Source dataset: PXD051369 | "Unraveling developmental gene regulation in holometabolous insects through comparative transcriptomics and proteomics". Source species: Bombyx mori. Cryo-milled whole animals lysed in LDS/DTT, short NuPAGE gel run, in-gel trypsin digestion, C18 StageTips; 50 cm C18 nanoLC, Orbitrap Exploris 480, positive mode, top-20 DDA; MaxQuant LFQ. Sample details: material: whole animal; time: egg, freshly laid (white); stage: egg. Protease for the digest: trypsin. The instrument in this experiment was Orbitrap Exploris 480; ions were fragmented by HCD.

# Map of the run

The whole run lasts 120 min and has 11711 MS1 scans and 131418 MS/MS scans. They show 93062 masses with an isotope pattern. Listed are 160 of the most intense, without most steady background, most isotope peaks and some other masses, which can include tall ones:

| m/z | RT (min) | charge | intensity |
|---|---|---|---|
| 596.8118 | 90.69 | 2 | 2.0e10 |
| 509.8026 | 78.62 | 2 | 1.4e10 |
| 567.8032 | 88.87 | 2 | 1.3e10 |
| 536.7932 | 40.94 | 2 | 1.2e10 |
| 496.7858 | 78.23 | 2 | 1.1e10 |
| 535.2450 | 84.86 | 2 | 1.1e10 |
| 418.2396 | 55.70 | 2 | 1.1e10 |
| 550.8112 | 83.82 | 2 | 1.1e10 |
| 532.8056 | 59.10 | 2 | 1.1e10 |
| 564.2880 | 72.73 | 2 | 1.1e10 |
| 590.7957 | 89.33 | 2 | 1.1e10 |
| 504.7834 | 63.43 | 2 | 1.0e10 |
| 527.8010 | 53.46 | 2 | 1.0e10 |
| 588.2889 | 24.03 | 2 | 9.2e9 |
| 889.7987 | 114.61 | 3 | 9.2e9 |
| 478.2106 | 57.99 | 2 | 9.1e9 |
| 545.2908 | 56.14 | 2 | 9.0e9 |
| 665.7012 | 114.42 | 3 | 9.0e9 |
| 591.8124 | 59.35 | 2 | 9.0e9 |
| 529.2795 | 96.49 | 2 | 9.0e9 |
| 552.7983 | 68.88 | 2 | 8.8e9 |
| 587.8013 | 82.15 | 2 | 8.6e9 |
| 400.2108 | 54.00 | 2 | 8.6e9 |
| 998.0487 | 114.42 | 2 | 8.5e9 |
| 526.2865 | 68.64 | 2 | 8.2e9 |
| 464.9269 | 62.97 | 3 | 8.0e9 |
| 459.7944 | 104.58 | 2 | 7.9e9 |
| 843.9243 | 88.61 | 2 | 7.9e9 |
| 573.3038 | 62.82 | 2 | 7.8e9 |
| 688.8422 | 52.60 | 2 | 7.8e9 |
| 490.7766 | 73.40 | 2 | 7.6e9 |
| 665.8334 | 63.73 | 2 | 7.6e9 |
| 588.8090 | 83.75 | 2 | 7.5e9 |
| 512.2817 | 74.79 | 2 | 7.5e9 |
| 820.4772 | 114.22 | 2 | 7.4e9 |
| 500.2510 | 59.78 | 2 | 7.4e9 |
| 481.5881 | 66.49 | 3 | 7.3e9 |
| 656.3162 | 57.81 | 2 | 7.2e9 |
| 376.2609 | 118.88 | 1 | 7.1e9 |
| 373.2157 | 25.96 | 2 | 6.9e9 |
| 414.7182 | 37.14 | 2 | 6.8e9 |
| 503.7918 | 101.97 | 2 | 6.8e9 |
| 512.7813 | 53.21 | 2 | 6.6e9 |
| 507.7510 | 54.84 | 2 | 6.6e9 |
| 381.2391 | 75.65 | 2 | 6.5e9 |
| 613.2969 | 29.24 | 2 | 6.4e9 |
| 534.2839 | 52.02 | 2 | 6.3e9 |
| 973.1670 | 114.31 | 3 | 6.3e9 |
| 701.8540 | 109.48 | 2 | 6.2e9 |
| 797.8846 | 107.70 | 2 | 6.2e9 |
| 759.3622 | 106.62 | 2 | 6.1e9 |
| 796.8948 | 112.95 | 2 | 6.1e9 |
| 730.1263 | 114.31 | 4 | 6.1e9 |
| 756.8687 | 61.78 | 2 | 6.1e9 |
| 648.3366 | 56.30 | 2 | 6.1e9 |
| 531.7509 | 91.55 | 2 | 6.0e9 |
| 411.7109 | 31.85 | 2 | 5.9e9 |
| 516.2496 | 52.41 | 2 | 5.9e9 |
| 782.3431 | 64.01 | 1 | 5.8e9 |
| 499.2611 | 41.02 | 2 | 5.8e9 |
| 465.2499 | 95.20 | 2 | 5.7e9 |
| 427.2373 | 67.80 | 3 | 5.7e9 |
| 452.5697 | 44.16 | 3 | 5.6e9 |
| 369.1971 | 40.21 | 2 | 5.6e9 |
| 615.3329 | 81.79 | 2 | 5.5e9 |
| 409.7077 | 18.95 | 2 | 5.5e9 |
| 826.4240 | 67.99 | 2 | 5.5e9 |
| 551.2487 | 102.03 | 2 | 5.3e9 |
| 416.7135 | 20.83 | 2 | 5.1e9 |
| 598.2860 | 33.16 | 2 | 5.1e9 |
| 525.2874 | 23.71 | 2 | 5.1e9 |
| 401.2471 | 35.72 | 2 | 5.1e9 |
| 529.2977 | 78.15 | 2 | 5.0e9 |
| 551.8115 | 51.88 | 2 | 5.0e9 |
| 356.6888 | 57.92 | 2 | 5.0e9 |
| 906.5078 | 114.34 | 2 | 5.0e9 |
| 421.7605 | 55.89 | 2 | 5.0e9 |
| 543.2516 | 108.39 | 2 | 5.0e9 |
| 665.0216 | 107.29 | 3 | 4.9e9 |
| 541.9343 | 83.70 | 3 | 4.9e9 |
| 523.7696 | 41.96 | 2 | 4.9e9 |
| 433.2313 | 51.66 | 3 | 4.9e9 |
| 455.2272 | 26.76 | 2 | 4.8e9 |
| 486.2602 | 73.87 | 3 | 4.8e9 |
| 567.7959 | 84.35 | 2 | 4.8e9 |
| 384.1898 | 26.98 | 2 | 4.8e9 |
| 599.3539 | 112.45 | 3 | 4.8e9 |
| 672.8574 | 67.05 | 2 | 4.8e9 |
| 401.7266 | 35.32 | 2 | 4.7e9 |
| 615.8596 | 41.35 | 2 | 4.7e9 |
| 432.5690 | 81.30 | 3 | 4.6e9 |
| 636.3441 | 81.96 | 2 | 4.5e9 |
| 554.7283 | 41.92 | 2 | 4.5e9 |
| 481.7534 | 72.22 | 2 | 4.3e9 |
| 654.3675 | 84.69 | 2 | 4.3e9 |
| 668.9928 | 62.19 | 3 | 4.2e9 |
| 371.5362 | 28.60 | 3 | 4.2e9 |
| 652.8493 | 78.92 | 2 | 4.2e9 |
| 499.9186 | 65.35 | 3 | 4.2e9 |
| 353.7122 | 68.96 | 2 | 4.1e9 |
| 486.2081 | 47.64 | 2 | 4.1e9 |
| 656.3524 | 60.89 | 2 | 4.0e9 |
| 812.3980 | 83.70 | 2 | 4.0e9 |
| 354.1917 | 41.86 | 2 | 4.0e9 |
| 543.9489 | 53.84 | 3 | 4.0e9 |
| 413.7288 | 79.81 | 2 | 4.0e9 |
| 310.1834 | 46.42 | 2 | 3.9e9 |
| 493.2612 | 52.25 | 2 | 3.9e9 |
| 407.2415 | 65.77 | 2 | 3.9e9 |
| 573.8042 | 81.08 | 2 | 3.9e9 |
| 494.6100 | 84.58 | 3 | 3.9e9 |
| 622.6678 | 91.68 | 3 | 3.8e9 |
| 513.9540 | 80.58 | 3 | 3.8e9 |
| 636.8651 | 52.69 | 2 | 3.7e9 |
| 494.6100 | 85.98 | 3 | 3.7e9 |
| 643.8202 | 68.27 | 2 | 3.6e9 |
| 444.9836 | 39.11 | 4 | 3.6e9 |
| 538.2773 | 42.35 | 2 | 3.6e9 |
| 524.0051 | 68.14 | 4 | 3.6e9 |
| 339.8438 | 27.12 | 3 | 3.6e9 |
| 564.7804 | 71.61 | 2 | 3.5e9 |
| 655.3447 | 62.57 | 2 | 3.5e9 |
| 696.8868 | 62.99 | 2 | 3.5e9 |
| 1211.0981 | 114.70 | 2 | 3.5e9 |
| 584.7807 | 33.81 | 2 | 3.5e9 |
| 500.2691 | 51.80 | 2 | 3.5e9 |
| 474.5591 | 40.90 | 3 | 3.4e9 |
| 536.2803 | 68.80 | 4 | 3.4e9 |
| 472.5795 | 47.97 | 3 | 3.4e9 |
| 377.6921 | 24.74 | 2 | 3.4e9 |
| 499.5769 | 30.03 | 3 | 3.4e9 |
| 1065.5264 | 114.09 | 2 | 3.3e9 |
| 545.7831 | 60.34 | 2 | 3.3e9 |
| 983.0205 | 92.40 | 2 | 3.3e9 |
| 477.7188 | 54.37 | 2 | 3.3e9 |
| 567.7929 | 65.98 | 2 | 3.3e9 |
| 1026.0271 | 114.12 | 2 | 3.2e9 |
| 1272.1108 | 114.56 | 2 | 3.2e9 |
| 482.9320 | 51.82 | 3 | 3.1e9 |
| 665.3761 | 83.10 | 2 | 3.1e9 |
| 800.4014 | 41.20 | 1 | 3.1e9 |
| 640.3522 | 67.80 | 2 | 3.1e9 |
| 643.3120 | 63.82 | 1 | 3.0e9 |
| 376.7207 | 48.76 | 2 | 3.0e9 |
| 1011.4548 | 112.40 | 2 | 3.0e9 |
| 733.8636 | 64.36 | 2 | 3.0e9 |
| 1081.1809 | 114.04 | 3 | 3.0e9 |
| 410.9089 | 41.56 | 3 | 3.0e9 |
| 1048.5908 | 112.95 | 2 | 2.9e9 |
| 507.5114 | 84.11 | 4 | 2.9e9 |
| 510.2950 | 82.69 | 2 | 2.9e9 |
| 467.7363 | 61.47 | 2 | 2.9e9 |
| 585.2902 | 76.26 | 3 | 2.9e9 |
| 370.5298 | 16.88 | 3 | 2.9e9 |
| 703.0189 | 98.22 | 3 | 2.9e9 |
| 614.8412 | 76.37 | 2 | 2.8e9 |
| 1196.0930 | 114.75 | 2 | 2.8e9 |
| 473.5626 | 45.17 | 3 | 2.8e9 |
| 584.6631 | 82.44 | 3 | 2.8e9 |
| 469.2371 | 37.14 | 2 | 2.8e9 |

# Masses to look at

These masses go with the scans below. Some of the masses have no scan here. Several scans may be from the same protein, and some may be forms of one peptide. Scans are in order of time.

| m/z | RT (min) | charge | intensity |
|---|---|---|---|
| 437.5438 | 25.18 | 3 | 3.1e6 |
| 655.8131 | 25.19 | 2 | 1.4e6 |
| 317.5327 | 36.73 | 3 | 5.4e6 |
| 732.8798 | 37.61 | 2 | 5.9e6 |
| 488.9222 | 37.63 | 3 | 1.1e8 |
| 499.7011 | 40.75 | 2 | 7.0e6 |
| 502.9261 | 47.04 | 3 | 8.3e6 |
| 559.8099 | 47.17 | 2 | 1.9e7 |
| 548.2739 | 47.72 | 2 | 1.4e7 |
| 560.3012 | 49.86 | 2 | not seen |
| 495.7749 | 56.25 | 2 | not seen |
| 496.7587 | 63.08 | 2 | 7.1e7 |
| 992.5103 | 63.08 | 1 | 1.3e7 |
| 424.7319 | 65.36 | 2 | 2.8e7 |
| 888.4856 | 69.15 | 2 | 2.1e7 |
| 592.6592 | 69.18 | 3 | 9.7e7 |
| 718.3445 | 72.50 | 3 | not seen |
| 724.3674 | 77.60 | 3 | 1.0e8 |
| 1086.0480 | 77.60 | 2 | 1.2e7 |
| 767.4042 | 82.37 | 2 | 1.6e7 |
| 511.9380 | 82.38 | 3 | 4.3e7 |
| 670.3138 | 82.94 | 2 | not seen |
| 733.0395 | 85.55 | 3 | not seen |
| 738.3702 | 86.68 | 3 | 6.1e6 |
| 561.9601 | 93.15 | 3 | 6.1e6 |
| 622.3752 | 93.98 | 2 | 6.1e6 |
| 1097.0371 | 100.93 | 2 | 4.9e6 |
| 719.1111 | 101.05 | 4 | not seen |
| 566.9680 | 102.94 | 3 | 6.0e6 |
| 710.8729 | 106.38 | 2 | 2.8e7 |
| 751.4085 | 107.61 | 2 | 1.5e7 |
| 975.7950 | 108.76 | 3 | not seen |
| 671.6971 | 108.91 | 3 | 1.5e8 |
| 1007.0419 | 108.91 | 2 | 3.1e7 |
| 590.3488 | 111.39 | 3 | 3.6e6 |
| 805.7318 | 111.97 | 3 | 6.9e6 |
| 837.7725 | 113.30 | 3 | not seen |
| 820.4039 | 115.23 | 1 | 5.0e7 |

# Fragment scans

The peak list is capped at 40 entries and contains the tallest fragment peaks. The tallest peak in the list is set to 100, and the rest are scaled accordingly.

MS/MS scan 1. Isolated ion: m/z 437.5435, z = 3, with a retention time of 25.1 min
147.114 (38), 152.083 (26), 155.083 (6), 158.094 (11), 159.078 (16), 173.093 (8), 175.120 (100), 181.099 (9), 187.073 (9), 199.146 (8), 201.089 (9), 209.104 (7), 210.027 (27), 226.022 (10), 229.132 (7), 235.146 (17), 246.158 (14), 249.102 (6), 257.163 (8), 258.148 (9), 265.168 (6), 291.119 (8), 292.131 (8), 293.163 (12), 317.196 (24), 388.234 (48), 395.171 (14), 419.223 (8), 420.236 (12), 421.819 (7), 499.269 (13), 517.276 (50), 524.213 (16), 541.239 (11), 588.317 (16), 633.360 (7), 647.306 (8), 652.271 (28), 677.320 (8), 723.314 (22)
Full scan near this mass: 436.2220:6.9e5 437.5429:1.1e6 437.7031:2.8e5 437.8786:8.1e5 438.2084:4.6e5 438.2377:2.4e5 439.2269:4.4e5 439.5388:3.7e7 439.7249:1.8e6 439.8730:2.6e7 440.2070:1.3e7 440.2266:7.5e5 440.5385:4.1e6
Identified fragments:
175.120	y1
246.158	y2
317.196	y3
388.234	y4
517.276	y5
588.317	y6
187.073	b2
395.171	b4
524.213	b5
652.271	b6
723.314	b7
158.094	y1-NH3
229.132	y2-NH3
499.269	y5-H2O
159.078	a2
173.093	internal-AE-CO
201.089	internal-AE
209.104	internal-AH
Proposed peptide: DAAHEQAAEAAAR 0.99
From: MICOS complex subunit MIC60 (A0A8R2M9R1)

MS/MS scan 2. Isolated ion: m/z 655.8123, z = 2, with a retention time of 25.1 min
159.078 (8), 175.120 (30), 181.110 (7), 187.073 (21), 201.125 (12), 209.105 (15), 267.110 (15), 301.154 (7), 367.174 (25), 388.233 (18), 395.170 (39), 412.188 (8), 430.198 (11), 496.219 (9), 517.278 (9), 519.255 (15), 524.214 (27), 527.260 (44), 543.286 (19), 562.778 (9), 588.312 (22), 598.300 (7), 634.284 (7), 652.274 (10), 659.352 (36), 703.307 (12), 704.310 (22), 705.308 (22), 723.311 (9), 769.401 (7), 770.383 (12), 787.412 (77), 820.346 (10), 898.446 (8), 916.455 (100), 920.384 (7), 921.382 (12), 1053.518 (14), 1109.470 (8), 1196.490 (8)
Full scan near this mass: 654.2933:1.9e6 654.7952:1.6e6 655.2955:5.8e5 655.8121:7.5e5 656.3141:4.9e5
The same neutral mass as scan 1, at another charge and at about the same time. Shared peaks include that scan's b4, b5, b6, b7, y1, y4, y5 and y6.
Identified fragments:
175.120	y1
388.233	y4
517.278	y5
588.312	y6
659.352	y7
787.412	y8
916.455	y9
1053.518	y10
527.260	y10(2+)
562.778	y11(2+)
598.300	y12(2+)
187.073	b2
395.170	b4
524.214	b5
652.274	b6
723.311	b7
769.401	y8-H2O
770.383	y8-NH3
898.446	y9-H2O
159.078	a2
367.174	a4
496.219	a5
181.110	internal-AH-CO
209.105	internal-AH
267.110	internal-HE
Proposed peptide: DAAHEQAAEAAAR 0.99
From: MICOS complex subunit MIC60 (A0A8R2M9R1)

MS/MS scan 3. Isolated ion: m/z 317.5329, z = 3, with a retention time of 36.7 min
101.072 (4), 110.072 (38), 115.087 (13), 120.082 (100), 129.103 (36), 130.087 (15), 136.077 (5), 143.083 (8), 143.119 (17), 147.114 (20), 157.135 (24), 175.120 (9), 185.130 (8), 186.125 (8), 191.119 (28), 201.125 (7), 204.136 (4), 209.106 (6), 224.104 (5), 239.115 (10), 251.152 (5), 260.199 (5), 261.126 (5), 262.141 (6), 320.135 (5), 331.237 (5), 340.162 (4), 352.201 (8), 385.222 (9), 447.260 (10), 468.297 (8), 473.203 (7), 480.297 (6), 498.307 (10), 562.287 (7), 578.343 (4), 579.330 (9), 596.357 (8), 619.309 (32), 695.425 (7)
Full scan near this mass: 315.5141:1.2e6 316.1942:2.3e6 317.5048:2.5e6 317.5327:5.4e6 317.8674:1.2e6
Identified fragments:
147.114	y1
260.199	y2
331.237	y3
468.297	y4
596.357	y5
695.425	y6
185.130	b2
129.103	y1-H2O
130.087	y1-NH3
579.330	y5-NH3
157.135	a2
101.072	Q immonium
110.072	H immonium
Proposed peptide: LAAVQHALK 0.99
From: MICOS complex subunit MIC60 (A0A8R2M9R1)

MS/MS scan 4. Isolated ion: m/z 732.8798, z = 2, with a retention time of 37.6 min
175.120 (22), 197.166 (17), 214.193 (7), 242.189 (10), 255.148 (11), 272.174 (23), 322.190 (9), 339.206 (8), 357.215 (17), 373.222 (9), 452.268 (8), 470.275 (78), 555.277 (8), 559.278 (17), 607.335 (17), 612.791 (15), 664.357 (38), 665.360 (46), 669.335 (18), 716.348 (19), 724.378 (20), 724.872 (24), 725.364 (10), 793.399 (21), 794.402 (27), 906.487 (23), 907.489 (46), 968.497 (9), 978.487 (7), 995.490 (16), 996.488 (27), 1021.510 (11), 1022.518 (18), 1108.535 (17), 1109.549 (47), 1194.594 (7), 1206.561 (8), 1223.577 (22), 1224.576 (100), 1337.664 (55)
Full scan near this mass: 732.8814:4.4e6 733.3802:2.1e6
Identified fragments:
175.120	y1
272.174	y2
373.222	y3
470.275	y4
607.335	y5
664.357	y6
793.399	y7
906.487	y8
1021.510	y9
1108.535	y10
1223.577	y11
242.189	b2
357.215	b3
559.278	b5
995.490	b9
255.148	y2-NH3
452.268	y4-H2O
1206.561	y11-NH3
339.206	b3-H2O
214.193	a2
724.378	prec-NH3(2+)
Proposed peptide: KLDSDLEGHPTPR 0.99
From: transketolase (692848, Q2F645)

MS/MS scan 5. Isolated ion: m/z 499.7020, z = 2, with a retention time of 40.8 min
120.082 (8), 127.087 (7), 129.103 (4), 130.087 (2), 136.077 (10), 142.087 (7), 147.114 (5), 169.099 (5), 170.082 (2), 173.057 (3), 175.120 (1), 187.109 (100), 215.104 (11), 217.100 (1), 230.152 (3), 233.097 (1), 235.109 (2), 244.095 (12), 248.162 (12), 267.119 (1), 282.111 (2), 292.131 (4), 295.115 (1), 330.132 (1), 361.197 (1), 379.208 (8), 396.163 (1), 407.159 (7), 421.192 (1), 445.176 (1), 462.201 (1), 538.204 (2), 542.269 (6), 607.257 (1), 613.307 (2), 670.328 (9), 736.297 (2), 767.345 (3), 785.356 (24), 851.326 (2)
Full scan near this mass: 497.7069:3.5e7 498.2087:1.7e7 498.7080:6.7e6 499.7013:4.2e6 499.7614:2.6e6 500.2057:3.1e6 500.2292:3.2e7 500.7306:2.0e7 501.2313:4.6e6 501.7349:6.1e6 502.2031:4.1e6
Identified fragments:
175.120	y1
421.192	y3
607.257	y5
736.297	y6
851.326	y7
445.176	b4-H2O
235.109	a2
120.082	F immonium
Proposed peptide: FDEADMDR 0.90
From: 2-oxoglutarate dehydrogenase complex component E1 (A0A8R2R8L1)
Further peaks fit a co-eluting peptide: DVDGAYMTK/2 at m/z 500.23, with y1 147.114, b2 215.104, y2 248.162, b3 330.132, y4 542.269, y5 613.307, y6 670.328, y7 785.356

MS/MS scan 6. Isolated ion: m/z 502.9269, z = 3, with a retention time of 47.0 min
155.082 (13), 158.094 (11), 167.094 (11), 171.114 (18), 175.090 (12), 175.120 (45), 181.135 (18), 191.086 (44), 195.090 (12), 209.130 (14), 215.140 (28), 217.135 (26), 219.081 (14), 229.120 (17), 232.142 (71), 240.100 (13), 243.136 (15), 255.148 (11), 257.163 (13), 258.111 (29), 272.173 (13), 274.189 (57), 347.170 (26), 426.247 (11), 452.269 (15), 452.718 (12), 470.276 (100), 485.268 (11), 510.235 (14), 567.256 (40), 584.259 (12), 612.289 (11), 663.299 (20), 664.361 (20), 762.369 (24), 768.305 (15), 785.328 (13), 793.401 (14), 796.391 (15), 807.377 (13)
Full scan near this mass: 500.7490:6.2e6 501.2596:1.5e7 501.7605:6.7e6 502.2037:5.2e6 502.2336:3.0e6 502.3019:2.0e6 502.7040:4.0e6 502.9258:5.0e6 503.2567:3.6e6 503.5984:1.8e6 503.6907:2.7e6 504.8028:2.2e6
Compared with scan 4, this peptide measures about 42.01 Da heavier. The peaks in common include that scan's y1, y2, y4, y6 and y7.
Identified fragments:
175.120	y1
272.173	y2
470.276	y4
664.361	y6
793.401	y7
612.289	y11(2+)
171.114	b1
158.094	y1-NH3
255.148	y2-NH3
452.269	y4-H2O
584.259	b5-NH3
Proposed peptide: (ac)-KLDSDLEGHPTPR 0.90
From: transketolase (692848, Q2F645)

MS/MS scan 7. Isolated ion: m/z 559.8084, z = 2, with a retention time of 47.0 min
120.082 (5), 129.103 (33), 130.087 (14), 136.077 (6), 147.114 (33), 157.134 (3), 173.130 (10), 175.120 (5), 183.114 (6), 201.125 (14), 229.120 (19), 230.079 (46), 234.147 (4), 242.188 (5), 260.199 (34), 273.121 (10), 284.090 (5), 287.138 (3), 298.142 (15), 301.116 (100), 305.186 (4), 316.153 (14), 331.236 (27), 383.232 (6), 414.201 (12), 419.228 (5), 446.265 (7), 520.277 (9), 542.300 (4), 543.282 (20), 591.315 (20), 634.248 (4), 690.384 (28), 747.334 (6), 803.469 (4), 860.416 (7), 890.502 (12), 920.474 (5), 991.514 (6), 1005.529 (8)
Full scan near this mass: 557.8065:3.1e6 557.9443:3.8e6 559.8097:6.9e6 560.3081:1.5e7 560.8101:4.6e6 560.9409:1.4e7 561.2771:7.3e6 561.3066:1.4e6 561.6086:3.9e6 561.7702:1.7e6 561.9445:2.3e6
Identified fragments:
147.114	y1
234.147	y2
305.186	y3
419.228	y4
520.277	y5
591.315	y6
690.384	y7
803.469	y8
890.502	y9
1005.529	y10
229.120	b2
316.153	b3
129.103	y1-H2O
130.087	y1-NH3
298.142	b3-H2O
201.125	a2
273.121	internal-NAS
287.138	internal-ATN
Proposed peptide: IDSIVATNASK 0.99
From: transketolase (692848, Q2F645)
Further peaks fit a co-eluting peptide: KAC(cam)NC(cam)LLLK/2 at m/z 560.31, with y2 260.199, b5 634.248, b6 747.334, b7 860.416, y7 920.474, y8 991.514

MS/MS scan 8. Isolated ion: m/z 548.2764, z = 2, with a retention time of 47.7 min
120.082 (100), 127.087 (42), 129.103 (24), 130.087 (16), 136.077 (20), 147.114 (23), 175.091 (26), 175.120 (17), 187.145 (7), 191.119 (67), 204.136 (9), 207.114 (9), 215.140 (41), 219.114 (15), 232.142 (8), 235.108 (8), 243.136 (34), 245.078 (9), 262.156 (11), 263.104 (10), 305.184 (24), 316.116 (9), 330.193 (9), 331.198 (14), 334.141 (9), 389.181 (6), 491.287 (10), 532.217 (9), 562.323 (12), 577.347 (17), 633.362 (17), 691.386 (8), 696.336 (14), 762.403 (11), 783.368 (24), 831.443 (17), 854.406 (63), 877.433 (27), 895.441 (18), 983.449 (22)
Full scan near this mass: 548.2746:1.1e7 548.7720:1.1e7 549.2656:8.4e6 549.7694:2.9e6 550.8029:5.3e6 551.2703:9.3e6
Identified fragments:
147.114	y1
204.136	y2
305.184	y3
491.287	y5
562.323	y6
633.362	y7
762.403	y8
877.433	y9
219.114	b2
334.141	b3
129.103	y1-H2O
130.087	y1-NH3
191.119	a2
235.108	internal-FD-CO
245.078	internal-DE
263.104	internal-FD
316.116	internal-DEA
120.082	F immonium
Proposed peptide: AFDEAASVTGK 0.90
From: transketolase (692848, Q2F645)

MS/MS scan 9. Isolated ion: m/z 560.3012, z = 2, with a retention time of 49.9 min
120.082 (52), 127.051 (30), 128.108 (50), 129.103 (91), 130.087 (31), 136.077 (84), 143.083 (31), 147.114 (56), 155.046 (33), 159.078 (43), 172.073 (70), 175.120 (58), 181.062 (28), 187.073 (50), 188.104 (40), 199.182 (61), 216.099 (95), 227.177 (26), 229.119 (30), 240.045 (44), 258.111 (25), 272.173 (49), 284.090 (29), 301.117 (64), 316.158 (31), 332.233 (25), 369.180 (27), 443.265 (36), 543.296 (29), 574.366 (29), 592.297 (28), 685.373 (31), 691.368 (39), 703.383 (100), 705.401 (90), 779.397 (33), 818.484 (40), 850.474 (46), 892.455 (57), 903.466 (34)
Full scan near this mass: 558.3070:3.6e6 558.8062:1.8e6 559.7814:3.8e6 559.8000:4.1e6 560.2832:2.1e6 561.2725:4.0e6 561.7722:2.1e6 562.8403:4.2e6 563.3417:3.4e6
Relative to scan 7, this peptide measures about 0.99 Da heavier. Recurring here: scan 7's b2 and y1. Moved by the same mass: scan 7's y6 to 592.297, y7 to 691.368.
Identified fragments:
147.114	y1
592.297	y6
691.368	y7
229.119	b2
129.103	y1-H2O
130.087	y1-NH3
Proposed peptide: IDSIVATN(deam)ASK 0.65
From: transketolase (692848, Q2F645), if the peptide is right

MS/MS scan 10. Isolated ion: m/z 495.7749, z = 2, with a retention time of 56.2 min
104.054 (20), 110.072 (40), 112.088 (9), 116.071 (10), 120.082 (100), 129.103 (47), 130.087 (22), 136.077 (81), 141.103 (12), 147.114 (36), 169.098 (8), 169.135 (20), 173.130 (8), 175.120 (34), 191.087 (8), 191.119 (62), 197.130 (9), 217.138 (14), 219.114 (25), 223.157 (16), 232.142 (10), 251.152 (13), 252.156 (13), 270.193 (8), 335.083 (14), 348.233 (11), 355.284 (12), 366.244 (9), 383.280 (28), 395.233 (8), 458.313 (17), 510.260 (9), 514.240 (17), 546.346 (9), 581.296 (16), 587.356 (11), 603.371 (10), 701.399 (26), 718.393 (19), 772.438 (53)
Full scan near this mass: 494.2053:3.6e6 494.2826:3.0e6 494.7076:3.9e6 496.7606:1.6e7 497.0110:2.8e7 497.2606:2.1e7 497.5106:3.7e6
Identified fragments:
175.120	y1
458.313	y4
587.356	y5
701.399	y6
772.438	y7
219.114	b2
270.193	y2-H2O
191.119	a2
112.088	R-NH3 immonium
120.082	F immonium
Proposed peptide: AFANEAVIR 0.99
From: 2-oxoglutarate dehydrogenase complex component E1 (A0A8R2R8L1)

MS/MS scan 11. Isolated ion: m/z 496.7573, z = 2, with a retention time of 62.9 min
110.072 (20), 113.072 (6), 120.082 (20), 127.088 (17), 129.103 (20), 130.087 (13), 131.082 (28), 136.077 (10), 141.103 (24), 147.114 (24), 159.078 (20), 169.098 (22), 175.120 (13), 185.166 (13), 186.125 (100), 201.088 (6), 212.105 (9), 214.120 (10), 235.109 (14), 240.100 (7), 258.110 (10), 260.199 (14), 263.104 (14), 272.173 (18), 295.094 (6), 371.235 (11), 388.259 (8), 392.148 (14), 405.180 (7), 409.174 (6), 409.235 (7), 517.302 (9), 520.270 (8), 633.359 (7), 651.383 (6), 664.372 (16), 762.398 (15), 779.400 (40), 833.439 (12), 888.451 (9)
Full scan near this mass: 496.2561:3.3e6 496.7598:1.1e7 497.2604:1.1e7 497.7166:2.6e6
Identified fragments:
147.114	y1
260.199	y2
388.259	y3
517.302	y4
664.372	y5
779.400	y6
214.120	b2
129.103	y1-H2O
130.087	y1-NH3
371.235	y3-NH3
186.125	a2
235.109	internal-DF-CO
240.100	internal-EQ-H2O
258.110	internal-EQ
263.104	internal-DF
392.148	internal-DFE
405.180	internal-FEQ
120.082	F immonium
Proposed peptide: NVDFEQLK 0.99
From: transketolase (692848, Q2F645)

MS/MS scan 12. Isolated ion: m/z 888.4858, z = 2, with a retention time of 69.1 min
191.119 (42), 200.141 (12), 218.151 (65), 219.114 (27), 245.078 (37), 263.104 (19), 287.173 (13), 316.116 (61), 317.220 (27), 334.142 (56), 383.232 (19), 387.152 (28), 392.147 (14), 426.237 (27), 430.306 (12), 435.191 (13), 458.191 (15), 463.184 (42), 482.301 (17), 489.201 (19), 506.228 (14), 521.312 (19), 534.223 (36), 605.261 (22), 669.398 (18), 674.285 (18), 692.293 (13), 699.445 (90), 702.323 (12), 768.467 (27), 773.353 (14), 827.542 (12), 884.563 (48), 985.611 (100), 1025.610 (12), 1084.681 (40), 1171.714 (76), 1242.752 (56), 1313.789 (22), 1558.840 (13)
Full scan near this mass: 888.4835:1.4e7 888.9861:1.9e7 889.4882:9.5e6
Relative to scan 8, this peptide measures about 680.42 Da heavier. Recurring here: that scan's b2 and b3. Shifted by that mass: that scan's y1 to 827.542 (y8 here), y2 to 884.563 (y9 here), y3 to 985.611 (y10 here), y5 to 1171.714 (y12 here), y6 to 1242.752 (y13 here).
Identified fragments:
218.151	y2
317.220	y3
430.306	y4
699.445	y7
827.542	y8
884.563	y9
985.611	y10
1084.681	y11
1171.714	y12
1242.752	y13
1313.789	y14
219.114	b2
334.142	b3
463.184	b4
534.223	b5
605.261	b6
692.293	b7
200.141	y2-H2O
674.285	b7-H2O
773.353	b8-H2O
191.119	a2
435.191	a4
506.228	a5
245.078	internal-DE
263.104	internal-FD
287.173	internal-TGK
316.116	internal-DEA
383.232	internal-PTAL
387.152	internal-DEAA
392.147	internal-FDE
482.301	internal-PTALV
Proposed peptide: AFDEAASVTGKPTALVAK 0.99
From: transketolase (692848, Q2F645)

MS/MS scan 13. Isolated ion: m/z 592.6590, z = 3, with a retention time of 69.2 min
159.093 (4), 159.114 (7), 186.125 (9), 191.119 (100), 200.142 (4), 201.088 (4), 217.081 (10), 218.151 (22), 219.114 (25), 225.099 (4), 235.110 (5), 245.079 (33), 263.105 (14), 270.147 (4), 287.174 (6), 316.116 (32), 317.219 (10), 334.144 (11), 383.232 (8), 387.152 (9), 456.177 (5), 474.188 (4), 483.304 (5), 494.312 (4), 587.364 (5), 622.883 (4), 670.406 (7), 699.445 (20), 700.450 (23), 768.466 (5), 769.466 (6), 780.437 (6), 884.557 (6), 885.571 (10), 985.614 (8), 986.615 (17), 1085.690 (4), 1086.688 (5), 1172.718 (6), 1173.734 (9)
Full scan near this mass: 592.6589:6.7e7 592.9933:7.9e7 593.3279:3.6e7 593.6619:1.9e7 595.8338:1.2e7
The same neutral mass as scan 12, at another charge and at about the same time. Shared peaks include scan 12's b2, b3, y2, y3, y7, y9 and y10.
Identified fragments:
218.151	y2
317.219	y3
159.114	y3(2+)
699.445	y7
884.557	y9
985.614	y10
219.114	b2
334.144	b3
200.142	y2-H2O
191.119	a2
186.125	internal-GK
201.088	internal-EA
235.110	internal-FD-CO
245.079	internal-DE
263.105	internal-FD
270.147	internal-PTA
287.174	internal-TGK
316.116	internal-DEA
383.232	internal-PTAL
387.152	internal-DEAA
Proposed peptide: AFDEAASVTGKPTALVAK 0.90
From: transketolase (692848, Q2F645)

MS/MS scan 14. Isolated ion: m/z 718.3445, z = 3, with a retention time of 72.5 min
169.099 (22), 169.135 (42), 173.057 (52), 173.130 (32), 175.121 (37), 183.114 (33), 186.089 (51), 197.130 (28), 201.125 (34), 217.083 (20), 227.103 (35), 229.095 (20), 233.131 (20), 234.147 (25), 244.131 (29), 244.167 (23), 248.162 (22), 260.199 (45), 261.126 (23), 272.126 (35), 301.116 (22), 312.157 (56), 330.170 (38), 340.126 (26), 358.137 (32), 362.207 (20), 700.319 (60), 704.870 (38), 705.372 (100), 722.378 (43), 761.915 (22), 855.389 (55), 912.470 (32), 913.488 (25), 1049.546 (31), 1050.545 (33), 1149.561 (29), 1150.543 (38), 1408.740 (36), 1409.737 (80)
Identified fragments:
248.162	y2
722.378	y6
855.389	y14(2+)
201.125	b2
330.170	b3
183.114	b2-H2O
312.157	b3-H2O
173.130	a2
Proposed peptide: LSELPEEEMEDKPVDYTK isolated at M+1 0.90
From: MICOS complex subunit MIC60 (A0A8R2M9R1)

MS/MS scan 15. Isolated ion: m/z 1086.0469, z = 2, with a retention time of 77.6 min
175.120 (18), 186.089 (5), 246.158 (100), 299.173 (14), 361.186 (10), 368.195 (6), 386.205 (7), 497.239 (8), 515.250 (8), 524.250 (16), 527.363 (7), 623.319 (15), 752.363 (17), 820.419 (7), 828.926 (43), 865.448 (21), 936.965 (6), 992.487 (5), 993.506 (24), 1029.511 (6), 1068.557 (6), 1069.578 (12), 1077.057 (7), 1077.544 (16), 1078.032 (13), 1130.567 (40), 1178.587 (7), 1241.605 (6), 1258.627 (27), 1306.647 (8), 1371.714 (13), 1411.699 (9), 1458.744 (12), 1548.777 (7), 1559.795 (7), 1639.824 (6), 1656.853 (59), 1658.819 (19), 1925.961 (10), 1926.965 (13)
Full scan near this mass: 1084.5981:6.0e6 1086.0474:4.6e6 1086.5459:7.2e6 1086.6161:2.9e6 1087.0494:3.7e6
Identified fragments:
175.120	y1
246.158	y2
361.186	y3
524.250	y4
623.319	y5
752.363	y6
865.448	y7
993.506	y8
1130.567	y9
1258.627	y10
1371.714	y11
1458.744	y12
1559.795	y13
1656.853	y14
828.926	y14(2+)
936.965	y16(2+)
1029.511	y18(2+)
299.173	b3
386.205	b4
515.250	b5
1178.587	b11
1306.647	b12
1548.777	b14
1241.605	y10-NH3
1639.824	y14-NH3
820.419	y14-NH3(2+)
992.487	y17-NH3(2+)
368.195	b4-H2O
497.239	b5-H2O
1077.544	prec-NH3(2+)
186.089	internal-GQ
Proposed peptide: LGQSEPTSLQHQLEVYDAR 0.99
From: transketolase (692848, Q2F645)

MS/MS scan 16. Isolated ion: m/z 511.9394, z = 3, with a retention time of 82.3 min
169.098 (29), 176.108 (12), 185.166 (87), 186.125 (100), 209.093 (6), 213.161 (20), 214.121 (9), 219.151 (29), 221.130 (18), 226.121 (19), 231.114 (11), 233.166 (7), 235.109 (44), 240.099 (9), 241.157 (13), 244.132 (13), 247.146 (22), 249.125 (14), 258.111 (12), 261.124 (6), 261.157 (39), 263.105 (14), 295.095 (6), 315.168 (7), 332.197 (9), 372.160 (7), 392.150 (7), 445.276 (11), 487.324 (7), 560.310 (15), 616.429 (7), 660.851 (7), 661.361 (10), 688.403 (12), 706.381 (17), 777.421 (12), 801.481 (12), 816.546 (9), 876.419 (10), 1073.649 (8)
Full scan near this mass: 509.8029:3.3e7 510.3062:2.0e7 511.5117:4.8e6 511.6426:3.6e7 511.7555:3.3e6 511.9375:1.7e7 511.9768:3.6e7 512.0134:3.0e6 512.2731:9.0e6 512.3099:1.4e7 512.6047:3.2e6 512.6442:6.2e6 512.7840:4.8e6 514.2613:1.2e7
Against scan 11, the neutral mass is about 541.30 Da heavier. The peaks in common include that scan's b2. Moved by the same mass: scan 11's y1 to 688.403 (y6 here), y2 to 801.481 (y7 here).
Identified fragments:
261.157	y2
332.197	y3
445.276	y4
560.310	y5
688.403	y6
801.481	y7
660.851	y11(2+)
214.121	b2
244.132	y2-NH3
315.168	y3-NH3
186.125	a2
392.150	internal-DFE
Proposed peptide: NVDFEQLKDIANK 0.99
From: transketolase (692848, Q2F645)

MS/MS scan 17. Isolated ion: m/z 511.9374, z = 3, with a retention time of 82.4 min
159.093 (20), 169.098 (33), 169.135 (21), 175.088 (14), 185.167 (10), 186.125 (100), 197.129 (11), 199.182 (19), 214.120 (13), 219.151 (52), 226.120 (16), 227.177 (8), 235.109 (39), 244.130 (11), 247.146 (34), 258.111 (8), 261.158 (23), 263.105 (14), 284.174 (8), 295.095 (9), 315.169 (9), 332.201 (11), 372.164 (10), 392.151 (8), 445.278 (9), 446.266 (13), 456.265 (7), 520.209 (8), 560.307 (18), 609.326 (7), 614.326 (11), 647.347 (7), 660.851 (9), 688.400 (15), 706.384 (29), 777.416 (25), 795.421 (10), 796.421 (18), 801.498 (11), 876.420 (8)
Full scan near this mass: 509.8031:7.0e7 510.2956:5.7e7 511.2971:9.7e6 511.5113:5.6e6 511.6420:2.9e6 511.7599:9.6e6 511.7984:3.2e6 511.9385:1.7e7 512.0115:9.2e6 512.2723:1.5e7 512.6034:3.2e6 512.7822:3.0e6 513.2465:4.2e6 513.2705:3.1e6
Same precursor as scan 16 and at about the same time. The peaks in common include that scan's b2, y2, y3, y4, y5, y6, y7 and y11(2+).
Identified fragments:
261.158	y2
332.201	y3
445.278	y4
560.307	y5
688.400	y6
801.498	y7
660.851	y11(2+)
214.120	b2
244.130	y2-NH3
315.169	y3-NH3
456.265	y8-H2O(2+)
186.125	a2
392.151	internal-DFE
520.209	internal-DFEQ
Proposed peptide: NVDFEQLKDIANK 0.99
From: transketolase (692848, Q2F645)

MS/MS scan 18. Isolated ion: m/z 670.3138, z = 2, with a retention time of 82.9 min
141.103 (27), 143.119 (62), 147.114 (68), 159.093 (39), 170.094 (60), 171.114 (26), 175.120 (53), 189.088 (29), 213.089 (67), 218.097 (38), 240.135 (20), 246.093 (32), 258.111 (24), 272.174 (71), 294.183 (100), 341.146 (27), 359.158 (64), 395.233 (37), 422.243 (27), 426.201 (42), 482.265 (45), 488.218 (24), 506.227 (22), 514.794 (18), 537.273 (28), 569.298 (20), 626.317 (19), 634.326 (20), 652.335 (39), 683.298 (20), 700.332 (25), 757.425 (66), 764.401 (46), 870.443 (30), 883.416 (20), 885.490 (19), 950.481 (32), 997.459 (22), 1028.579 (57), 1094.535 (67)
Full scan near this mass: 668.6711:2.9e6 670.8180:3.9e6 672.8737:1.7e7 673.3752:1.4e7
Identified fragments:
175.120	y1
272.174	y2
764.401	y6
950.481	y7
1094.535	y9
246.093	b2
218.097	a2
159.093	W immonium
Proposed peptide: NMGSWSYIEPR 0.99
From: 2-oxoglutarate dehydrogenase complex component E1 (A0A8R2R8L1)

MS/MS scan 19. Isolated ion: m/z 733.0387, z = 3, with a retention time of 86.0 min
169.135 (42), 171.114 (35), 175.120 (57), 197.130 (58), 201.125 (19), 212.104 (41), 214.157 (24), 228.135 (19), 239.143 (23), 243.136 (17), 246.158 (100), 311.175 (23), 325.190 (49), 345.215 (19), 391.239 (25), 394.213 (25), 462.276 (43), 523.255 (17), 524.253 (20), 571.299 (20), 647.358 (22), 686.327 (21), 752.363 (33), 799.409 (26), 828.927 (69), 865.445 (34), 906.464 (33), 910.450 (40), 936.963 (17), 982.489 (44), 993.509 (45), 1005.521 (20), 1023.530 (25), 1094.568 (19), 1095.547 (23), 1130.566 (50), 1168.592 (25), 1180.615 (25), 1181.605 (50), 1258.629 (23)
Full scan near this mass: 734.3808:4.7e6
Relative to scan 15, this peptide measures about 26.02 Da heavier. The peaks in common include scan 15's y4, y6, y7, y8, y9, y10, y14(2+) and y16(2+). Shifted by that mass: that scan's b3 to 325.190.
Identified fragments:
175.120	y1
246.158	y2
524.253	y4
752.363	y6
865.445	y7
993.509	y8
1130.566	y9
1258.629	y10
828.927	y14(2+)
936.963	y16(2+)
197.130	b2
325.190	b3
394.213	b4-H2O
523.255	b5-H2O
910.450	b16-NH3(2+)
169.135	a2
201.125	internal-SL
243.136	internal-LE
Proposed peptide: (+26)-LGQSEPTSLQHQLEVYDAR 0.85
From: transketolase (692848, Q2F645)

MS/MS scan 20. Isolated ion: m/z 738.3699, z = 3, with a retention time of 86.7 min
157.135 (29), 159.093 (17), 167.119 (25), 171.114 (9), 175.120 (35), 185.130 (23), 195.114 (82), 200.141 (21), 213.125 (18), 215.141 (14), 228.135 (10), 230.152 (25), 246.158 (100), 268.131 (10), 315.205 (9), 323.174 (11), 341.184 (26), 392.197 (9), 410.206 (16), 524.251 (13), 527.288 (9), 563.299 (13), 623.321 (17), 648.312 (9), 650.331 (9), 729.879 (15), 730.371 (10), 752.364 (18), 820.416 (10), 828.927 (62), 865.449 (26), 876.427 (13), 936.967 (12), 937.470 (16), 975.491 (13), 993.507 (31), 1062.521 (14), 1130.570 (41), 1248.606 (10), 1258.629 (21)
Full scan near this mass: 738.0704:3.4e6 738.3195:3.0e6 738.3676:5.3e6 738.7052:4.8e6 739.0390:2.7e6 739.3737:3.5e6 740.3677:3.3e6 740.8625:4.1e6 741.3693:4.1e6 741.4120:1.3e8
Compared with scan 15, the neutral mass is about 42.01 Da heavier. The peaks in common include scan 15's y5, y6, y7, y8, y9, y10, y14(2+) and y16(2+). Shifted by that mass: scan 15's b3 to 341.184.
Identified fragments:
175.120	y1
246.158	y2
524.251	y4
623.321	y5
752.364	y6
865.449	y7
993.507	y8
1130.570	y9
1258.629	y10
729.879	y12(2+)
828.927	y14(2+)
936.967	y16(2+)
213.125	b2
341.184	b3
975.491	y8-H2O
820.416	y14-NH3(2+)
195.114	b2-H2O
323.174	b3-H2O
410.206	b4-H2O
937.470	b9-H2O
185.130	a2
527.288	internal-PTSLQ
Proposed peptide: (ac)-LGQSEPTSLQHQLEVYDAR 0.85
From: transketolase (692848, Q2F645)

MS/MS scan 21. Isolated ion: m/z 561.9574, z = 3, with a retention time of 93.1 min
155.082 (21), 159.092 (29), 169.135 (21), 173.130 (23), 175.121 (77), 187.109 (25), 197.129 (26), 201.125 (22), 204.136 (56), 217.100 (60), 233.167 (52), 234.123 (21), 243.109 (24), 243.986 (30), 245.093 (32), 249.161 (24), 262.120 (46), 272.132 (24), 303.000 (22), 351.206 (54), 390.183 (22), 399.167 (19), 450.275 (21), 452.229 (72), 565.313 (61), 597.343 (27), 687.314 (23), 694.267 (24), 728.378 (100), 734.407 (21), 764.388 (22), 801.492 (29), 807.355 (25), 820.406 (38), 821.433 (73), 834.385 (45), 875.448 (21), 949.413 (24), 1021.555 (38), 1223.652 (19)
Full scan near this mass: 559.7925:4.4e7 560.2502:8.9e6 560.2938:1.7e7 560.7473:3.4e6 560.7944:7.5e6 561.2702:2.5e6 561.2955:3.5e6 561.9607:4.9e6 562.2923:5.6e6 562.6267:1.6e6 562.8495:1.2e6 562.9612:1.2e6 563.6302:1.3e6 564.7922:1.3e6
Identified fragments:
204.136	y2
351.206	y3
450.275	y4
597.343	y5
734.407	y6
821.433	y7
1021.555	y9
1223.652	y11
262.120	b2
390.183	b3
187.109	y2-NH3
245.093	b2-NH3
234.123	a2
Proposed peptide: FNQATTSISHFVFGK 0.99
From: MICOS complex subunit MIC60 (A0A8R2M9R1)

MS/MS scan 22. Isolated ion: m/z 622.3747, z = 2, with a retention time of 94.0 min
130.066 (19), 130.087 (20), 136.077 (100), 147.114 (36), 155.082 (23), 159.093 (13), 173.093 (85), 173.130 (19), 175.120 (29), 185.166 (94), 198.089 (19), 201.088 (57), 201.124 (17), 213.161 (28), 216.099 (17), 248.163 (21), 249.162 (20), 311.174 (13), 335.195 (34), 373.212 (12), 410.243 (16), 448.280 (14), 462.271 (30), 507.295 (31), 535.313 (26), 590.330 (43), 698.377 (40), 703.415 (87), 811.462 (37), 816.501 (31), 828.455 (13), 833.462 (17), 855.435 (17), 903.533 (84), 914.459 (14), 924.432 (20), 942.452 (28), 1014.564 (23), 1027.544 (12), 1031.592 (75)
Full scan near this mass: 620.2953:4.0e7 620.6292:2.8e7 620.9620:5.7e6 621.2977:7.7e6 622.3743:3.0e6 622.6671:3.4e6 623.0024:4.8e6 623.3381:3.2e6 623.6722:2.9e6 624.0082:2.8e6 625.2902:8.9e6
Identified fragments:
175.120	y1
462.271	y4
590.330	y5
703.415	y6
816.501	y7
903.533	y8
1031.592	y9
213.161	b2
1014.564	y9-NH3
507.295	y9-H2O(2+)
410.243	b4-H2O
185.166	a2
173.130	internal-SI-CO
198.089	internal-QS-H2O
201.124	internal-SI
216.099	internal-QS
Proposed peptide: LVQSILQSISR 0.99
From: MICOS complex subunit MIC60 (A0A8R2M9R1)

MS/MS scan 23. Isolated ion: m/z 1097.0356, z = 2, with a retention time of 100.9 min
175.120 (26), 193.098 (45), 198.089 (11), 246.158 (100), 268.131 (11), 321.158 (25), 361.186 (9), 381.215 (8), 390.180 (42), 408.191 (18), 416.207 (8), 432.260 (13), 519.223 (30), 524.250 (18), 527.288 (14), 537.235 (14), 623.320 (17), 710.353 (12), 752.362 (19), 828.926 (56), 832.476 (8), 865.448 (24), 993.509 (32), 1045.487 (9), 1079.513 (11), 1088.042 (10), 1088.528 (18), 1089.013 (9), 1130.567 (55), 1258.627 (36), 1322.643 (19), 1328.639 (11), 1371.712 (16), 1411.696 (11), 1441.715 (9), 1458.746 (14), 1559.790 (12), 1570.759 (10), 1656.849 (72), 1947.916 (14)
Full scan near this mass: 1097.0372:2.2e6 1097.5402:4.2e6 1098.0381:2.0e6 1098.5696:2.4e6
Identified fragments: nothing assigned
Proposed peptide: no confident match

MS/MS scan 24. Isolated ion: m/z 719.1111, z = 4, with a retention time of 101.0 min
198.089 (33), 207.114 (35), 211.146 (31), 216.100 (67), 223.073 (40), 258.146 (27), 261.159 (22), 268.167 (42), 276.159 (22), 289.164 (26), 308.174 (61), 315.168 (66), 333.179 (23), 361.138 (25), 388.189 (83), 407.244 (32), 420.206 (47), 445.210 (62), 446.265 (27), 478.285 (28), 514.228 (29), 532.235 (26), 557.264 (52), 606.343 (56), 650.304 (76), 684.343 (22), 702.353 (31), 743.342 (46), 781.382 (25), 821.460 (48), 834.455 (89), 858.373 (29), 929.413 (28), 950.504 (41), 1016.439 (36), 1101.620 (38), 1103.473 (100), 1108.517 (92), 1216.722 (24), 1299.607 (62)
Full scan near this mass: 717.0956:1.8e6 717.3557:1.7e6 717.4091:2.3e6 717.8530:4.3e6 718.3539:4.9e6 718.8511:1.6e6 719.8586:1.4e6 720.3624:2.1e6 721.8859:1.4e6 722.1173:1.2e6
Identified fragments:
420.206	y4
557.264	y5
743.342	y6
858.373	y7
929.413	y8
1016.439	y9
1103.473	y10
1299.607	y12
650.304	y12(2+)
308.174	b3
407.244	b4
478.285	b5
606.343	b6
834.455	b8
1101.620	b11
211.146	internal-PL
258.146	internal-GIS
268.167	internal-PLG
361.138	internal-STGD
Proposed peptide: GHLVAQLDPLGISTGDPVSSADWHGGMR 0.99
From: 2-oxoglutarate dehydrogenase complex component E1 (A0A8R2R8L1)

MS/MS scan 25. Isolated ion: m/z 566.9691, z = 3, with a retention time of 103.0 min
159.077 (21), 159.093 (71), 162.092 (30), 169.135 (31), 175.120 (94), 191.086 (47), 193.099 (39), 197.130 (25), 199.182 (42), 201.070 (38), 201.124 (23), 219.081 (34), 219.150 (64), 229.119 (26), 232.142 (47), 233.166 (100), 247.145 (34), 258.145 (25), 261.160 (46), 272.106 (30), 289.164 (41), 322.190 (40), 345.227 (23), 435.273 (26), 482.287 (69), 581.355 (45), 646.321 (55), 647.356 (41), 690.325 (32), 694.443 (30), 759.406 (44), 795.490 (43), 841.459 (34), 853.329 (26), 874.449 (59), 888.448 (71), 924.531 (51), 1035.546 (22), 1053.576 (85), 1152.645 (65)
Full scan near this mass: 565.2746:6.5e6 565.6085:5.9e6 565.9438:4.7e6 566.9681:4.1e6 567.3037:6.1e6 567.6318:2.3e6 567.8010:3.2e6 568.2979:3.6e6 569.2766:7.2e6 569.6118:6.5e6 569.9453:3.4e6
Identified fragments:
175.120	y1
232.142	y2
345.227	y3
482.287	y4
581.355	y5
694.443	y6
795.490	y7
924.531	y8
1053.576	y9
1152.645	y10
219.081	b2
646.321	b7
201.070	b2-H2O
272.106	b3-H2O
191.086	a2
159.077	internal-SA
201.124	internal-VE-CO
229.119	internal-VE
258.145	internal-TGV
Proposed peptide: MSATGVVEETLVHIGR 0.99
From: 2-oxoglutarate dehydrogenase complex component E1 (A0A8R2R8L1)

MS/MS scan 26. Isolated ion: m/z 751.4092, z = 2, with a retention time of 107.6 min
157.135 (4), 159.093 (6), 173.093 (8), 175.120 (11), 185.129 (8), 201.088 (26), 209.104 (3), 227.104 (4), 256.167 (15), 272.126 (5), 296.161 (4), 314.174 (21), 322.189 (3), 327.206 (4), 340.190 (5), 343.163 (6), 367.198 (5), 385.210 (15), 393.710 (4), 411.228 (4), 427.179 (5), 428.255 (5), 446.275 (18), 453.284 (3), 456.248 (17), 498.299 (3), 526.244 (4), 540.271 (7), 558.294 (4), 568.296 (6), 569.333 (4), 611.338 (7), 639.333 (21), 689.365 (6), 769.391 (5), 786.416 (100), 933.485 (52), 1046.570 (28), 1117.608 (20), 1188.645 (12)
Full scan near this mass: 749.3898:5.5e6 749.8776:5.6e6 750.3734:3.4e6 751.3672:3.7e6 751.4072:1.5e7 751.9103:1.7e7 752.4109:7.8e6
Identified fragments:
175.120	y1
446.275	y4
689.365	y7
786.416	y8
393.710	y8(2+)
933.485	y9
1046.570	y10
1117.608	y11
1188.645	y12
201.088	b2
314.174	b3
385.210	b4
456.248	b5
569.333	b6
769.391	y8-NH3
296.161	b3-H2O
367.198	b4-H2O
173.093	a2
428.255	a5
157.135	internal-LA-CO
185.129	internal-LA
256.167	internal-LAA
Proposed peptide: AELAALFPGADLSAR 0.99
From: MICOS complex subunit MIC60 (A0A8R2M9R1)

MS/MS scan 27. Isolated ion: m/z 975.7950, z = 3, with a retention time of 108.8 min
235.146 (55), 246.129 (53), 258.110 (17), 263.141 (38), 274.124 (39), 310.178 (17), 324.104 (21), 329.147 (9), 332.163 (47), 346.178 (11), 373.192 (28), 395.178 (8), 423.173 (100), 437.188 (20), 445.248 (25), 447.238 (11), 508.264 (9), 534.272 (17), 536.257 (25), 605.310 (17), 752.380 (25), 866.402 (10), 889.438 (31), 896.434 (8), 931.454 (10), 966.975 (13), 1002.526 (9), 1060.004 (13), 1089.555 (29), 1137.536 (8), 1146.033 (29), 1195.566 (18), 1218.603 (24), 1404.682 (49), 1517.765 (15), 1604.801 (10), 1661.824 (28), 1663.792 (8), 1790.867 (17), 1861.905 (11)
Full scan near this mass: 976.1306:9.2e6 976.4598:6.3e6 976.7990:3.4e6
Identified fragments:
310.178	y2
447.238	y3
534.272	y4
605.310	y5
752.380	y6
889.438	y7
1002.526	y8
1089.555	y9
1218.603	y10
1404.682	y11
1517.765	y12
1604.801	y13
1661.824	y14
1790.867	y15
1861.905	y16
931.454	y16(2+)
966.975	y17(2+)
1060.004	y19(2+)
1146.033	y21(2+)
1195.566	y22(2+)
263.141	b2
423.173	b3
536.257	b4
235.146	a2
395.178	a3
508.264	a4
246.129	internal-C(cam)L-CO
258.110	internal-GEA
274.124	internal-C(cam)L
324.104	internal-YC(cam)
329.147	internal-VGDG
373.192	internal-C(cam)LV
437.188	internal-YC(cam)L
Proposed peptide: VYC(cam)LVGDGEAAEGSIWESLHFASHYK 0.99
From: transketolase (692848, Q2F645)

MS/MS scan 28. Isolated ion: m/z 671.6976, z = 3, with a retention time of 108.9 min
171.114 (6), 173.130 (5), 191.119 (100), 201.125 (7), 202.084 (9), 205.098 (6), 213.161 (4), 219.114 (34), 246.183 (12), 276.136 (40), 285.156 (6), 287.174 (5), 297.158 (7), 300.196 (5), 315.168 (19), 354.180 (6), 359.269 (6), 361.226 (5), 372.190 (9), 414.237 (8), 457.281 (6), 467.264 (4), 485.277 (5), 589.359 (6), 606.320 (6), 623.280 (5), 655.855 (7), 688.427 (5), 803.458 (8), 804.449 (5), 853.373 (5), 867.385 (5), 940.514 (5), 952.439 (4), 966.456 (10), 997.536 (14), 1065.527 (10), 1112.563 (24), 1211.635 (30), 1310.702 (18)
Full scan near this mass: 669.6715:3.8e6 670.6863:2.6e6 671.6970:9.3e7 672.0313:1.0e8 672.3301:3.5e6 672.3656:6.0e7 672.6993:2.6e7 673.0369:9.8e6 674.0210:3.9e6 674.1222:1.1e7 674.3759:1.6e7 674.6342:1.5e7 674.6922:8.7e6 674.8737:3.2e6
Identified fragments:
246.183	y2
359.269	y3
589.359	y5
688.427	y6
803.458	y7
940.514	y8
997.536	y9
1112.563	y10
1211.635	y11
606.320	y11(2+)
1310.702	y12
655.855	y12(2+)
219.114	b2
276.136	b3
191.119	a2
171.114	internal-GL
173.130	internal-SL-CO
201.125	internal-SL
202.084	internal-NS
205.098	internal-FG
213.161	internal-LV
285.156	internal-GLN
297.158	internal-LNS-H2O
300.196	internal-SLV
315.168	internal-LNS
372.190	internal-GLNS
414.237	internal-NSLV
Proposed peptide: AFGLNSLVVDGHDVTELVK 0.99
From: transketolase (692848, Q2F645)

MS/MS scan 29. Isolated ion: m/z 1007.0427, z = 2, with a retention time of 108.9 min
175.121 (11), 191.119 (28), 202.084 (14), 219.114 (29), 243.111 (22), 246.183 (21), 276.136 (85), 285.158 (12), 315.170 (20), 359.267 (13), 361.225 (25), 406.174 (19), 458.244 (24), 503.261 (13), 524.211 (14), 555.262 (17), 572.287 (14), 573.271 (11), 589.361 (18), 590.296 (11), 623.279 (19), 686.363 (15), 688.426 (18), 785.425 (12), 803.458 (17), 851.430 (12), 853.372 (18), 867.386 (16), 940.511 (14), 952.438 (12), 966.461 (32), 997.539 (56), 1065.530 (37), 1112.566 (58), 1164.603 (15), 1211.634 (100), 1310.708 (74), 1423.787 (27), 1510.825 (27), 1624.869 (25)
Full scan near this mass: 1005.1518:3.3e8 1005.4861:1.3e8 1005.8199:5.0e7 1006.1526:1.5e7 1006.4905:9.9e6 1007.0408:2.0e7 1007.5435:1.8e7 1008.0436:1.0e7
Same neutral mass as scan 28, at another charge and at about the same time. Recurring here: scan 28's y5, y6, y7, y8, y9, y10, y11 and y12.
Identified fragments:
246.183	y2
359.267	y3
589.361	y5
688.426	y6
803.458	y7
940.511	y8
997.539	y9
1112.566	y10
1211.634	y11
1310.708	y12
1423.787	y13
1510.825	y14
1624.869	y15
219.114	b2
276.136	b3
503.261	b5
590.296	b6
572.287	b6-H2O
573.271	b6-NH3
686.363	b7-NH3
785.425	b8-NH3
191.119	a2
202.084	internal-NS
285.158	internal-GLN
315.170	internal-LNS
Proposed peptide: AFGLNSLVVDGHDVTELVK 0.99
From: transketolase (692848, Q2F645)

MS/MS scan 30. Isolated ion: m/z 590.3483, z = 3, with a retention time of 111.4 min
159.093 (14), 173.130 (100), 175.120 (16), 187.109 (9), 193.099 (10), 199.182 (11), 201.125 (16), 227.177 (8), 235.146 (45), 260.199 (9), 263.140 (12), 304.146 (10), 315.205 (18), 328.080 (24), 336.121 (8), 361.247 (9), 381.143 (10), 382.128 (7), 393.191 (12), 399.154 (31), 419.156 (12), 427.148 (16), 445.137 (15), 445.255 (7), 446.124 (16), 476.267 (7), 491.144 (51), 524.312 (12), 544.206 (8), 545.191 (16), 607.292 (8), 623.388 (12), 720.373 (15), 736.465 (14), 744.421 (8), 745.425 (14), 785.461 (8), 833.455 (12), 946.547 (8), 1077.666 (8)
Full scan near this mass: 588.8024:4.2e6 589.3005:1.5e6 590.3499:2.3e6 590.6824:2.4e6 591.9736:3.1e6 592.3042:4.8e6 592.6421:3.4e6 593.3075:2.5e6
Identified fragments:
260.199	y2
361.247	y3
524.312	y4
623.388	y5
736.465	y6
1077.666	y9
201.125	b2
173.130	a2
393.191	internal-PSAH
607.292	internal-PSAHVD
Proposed peptide: SLPSAHVDLLLVYTLK 0.90
From: MICOS complex subunit MIC60 (A0A8R2M9R1)

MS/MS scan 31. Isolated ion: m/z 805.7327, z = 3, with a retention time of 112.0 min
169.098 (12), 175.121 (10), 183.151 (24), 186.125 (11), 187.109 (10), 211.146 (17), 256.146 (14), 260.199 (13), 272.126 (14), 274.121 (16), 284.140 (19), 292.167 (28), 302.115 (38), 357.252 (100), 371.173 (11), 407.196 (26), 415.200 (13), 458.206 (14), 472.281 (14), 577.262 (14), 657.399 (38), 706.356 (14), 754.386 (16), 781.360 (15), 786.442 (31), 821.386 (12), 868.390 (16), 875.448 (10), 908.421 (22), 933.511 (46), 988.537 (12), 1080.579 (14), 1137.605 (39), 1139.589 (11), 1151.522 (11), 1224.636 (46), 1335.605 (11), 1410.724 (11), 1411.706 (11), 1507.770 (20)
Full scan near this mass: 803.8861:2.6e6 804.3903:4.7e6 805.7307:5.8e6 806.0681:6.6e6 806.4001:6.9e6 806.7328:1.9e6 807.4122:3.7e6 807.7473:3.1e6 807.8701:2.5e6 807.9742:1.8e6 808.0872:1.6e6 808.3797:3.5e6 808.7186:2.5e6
Identified fragments:
260.199	y2
357.252	y3
472.281	y4
657.399	y6
786.442	y7
933.511	y8
1080.579	y9
1137.605	y10
1224.636	y11
1410.724	y12
1507.770	y13
754.386	y13(2+)
292.167	b2
407.196	b3
706.356	b5
821.386	b6
908.421	b7
1335.605	b11
183.151	internal-PL-CO
186.125	internal-GK
211.146	internal-PL
256.146	internal-PW-CO
274.121	internal-WS
284.140	internal-PW
302.115	internal-DW
371.173	internal-SPW
415.200	internal-DWL
458.206	internal-SPWS
Proposed peptide: YKDWLDSPWSGFFEGKDPLK 0.99
From: 2-oxoglutarate dehydrogenase complex component E1 (A0A8R2R8L1)

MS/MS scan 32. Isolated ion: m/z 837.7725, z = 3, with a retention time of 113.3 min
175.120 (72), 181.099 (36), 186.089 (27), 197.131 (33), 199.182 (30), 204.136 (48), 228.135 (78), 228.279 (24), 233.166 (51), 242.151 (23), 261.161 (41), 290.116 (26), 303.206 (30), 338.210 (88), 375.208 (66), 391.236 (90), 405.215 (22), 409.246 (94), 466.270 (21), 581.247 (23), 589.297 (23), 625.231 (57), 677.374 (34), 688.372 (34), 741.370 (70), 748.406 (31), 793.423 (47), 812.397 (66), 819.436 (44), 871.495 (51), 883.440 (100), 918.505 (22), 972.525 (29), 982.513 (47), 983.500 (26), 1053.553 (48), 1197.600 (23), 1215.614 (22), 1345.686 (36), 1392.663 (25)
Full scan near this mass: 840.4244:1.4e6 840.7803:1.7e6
Identified fragments:
204.136	y2
303.206	y3
466.270	y4
741.370	y7
812.397	y8
883.440	y9
982.513	y10
1053.553	y11
228.135	b2
375.208	b3
589.297	b5
688.372	b6
1345.686	b14
748.406	y8-CH4SO
242.151	internal-GLA
Proposed peptide: LNFVDVGTGSLGQGLAVAAGM(ox)AYVGK 0.99
From: transketolase (692848, Q2F645)

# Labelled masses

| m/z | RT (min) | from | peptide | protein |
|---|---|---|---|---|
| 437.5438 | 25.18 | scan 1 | DAAHEQAAEAAAR | MICOS complex subunit MIC60 (A0A8R2M9R1) |
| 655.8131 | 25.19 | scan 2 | DAAHEQAAEAAAR | MICOS complex subunit MIC60 (A0A8R2M9R1) |
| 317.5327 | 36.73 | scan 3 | LAAVQHALK | MICOS complex subunit MIC60 (A0A8R2M9R1) |
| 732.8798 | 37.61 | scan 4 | KLDSDLEGHPTPR | transketolase (Q2F645) |
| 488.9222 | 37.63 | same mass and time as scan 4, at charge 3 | KLDSDLEGHPTPR | transketolase (Q2F645) |
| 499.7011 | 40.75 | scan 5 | FDEADMDR | 2-oxoglutarate dehydrogenase complex component E1 (A0A8R2R8L1) |
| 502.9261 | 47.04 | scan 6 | (ac)-KLDSDLEGHPTPR | transketolase (Q2F645) |
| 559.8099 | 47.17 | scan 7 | IDSIVATNASK | transketolase (Q2F645) |
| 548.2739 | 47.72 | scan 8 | AFDEAASVTGK | transketolase (Q2F645) |
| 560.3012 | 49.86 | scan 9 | IDSIVATN(deam)ASK (uncertain) | transketolase (Q2F645), if the peptide is right |
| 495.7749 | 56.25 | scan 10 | AFANEAVIR | 2-oxoglutarate dehydrogenase complex component E1 (A0A8R2R8L1) |
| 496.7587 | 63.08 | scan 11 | NVDFEQLK | transketolase (Q2F645) |
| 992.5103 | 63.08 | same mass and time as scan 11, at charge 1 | NVDFEQLK | transketolase (Q2F645) |
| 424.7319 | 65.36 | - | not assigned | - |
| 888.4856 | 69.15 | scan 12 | AFDEAASVTGKPTALVAK | transketolase (Q2F645) |
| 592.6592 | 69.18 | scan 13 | AFDEAASVTGKPTALVAK | transketolase (Q2F645) |
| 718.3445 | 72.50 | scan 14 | LSELPEEEMEDKPVDYTK isolated at M+1 | MICOS complex subunit MIC60 (A0A8R2M9R1) |
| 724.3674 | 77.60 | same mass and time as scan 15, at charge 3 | LGQSEPTSLQHQLEVYDAR | transketolase (Q2F645) |
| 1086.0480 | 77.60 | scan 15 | LGQSEPTSLQHQLEVYDAR | transketolase (Q2F645) |
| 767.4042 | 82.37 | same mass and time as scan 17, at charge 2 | NVDFEQLKDIANK | transketolase (Q2F645) |
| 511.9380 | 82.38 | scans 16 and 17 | NVDFEQLKDIANK | transketolase (Q2F645) |
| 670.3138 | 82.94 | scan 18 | NMGSWSYIEPR | 2-oxoglutarate dehydrogenase complex component E1 (A0A8R2R8L1) |
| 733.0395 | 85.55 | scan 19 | (+26)-LGQSEPTSLQHQLEVYDAR | transketolase (Q2F645) |
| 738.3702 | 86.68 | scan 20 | (ac)-LGQSEPTSLQHQLEVYDAR | transketolase (Q2F645) |
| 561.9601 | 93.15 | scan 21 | FNQATTSISHFVFGK | MICOS complex subunit MIC60 (A0A8R2M9R1) |
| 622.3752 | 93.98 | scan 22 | LVQSILQSISR | MICOS complex subunit MIC60 (A0A8R2M9R1) |
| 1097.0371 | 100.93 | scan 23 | not assigned | - |
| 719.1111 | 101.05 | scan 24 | GHLVAQLDPLGISTGDPVSSADWHGGMR | 2-oxoglutarate dehydrogenase complex component E1 (A0A8R2R8L1) |
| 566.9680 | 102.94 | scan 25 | MSATGVVEETLVHIGR | 2-oxoglutarate dehydrogenase complex component E1 (A0A8R2R8L1) |
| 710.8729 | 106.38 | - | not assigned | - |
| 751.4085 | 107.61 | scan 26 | AELAALFPGADLSAR | MICOS complex subunit MIC60 (A0A8R2M9R1) |
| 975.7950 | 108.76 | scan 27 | VYC(cam)LVGDGEAAEGSIWESLHFASHYK | transketolase (Q2F645) |
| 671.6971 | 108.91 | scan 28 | AFGLNSLVVDGHDVTELVK | transketolase (Q2F645) |
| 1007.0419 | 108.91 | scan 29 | AFGLNSLVVDGHDVTELVK | transketolase (Q2F645) |
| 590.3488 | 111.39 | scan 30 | SLPSAHVDLLLVYTLK | MICOS complex subunit MIC60 (A0A8R2M9R1) |
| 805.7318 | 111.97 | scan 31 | YKDWLDSPWSGFFEGKDPLK | 2-oxoglutarate dehydrogenase complex component E1 (A0A8R2R8L1) |
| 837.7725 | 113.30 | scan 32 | LNFVDVGTGSLGQGLAVAAGM(ox)AYVGK | transketolase (Q2F645) |
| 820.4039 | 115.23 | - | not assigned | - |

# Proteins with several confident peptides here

- Scans 1, 2, 3, 14, 21, 22, 26 and 30: 7 peptides of MICOS complex subunit MIC60 (A0A8R2M9R1). These scans cover residues 108-122, 258-270, 340-370, 493-501, 551-561 and 615-632 of its 701 residues.
- Scans 4, 6, 7, 8, 11, 12, 13, 15, 16, 17, 19, 20, 27, 28, 29 and 32: 10 peptides of transketolase (692848, Q2F645). These scans cover residues 6-18, 21-31, 99-137, 146-171, 184-202 and 205-241 of its 622 residues. Scan 9 may belong here too.
- Scans 5, 10, 18, 24, 25 and 31: 6 peptides of 2-oxoglutarate dehydrogenase complex component E1 (A0A8R2R8L1). These scans cover residues 149-185, 190-197, 593-628 and 972-982 of its 1062 residues.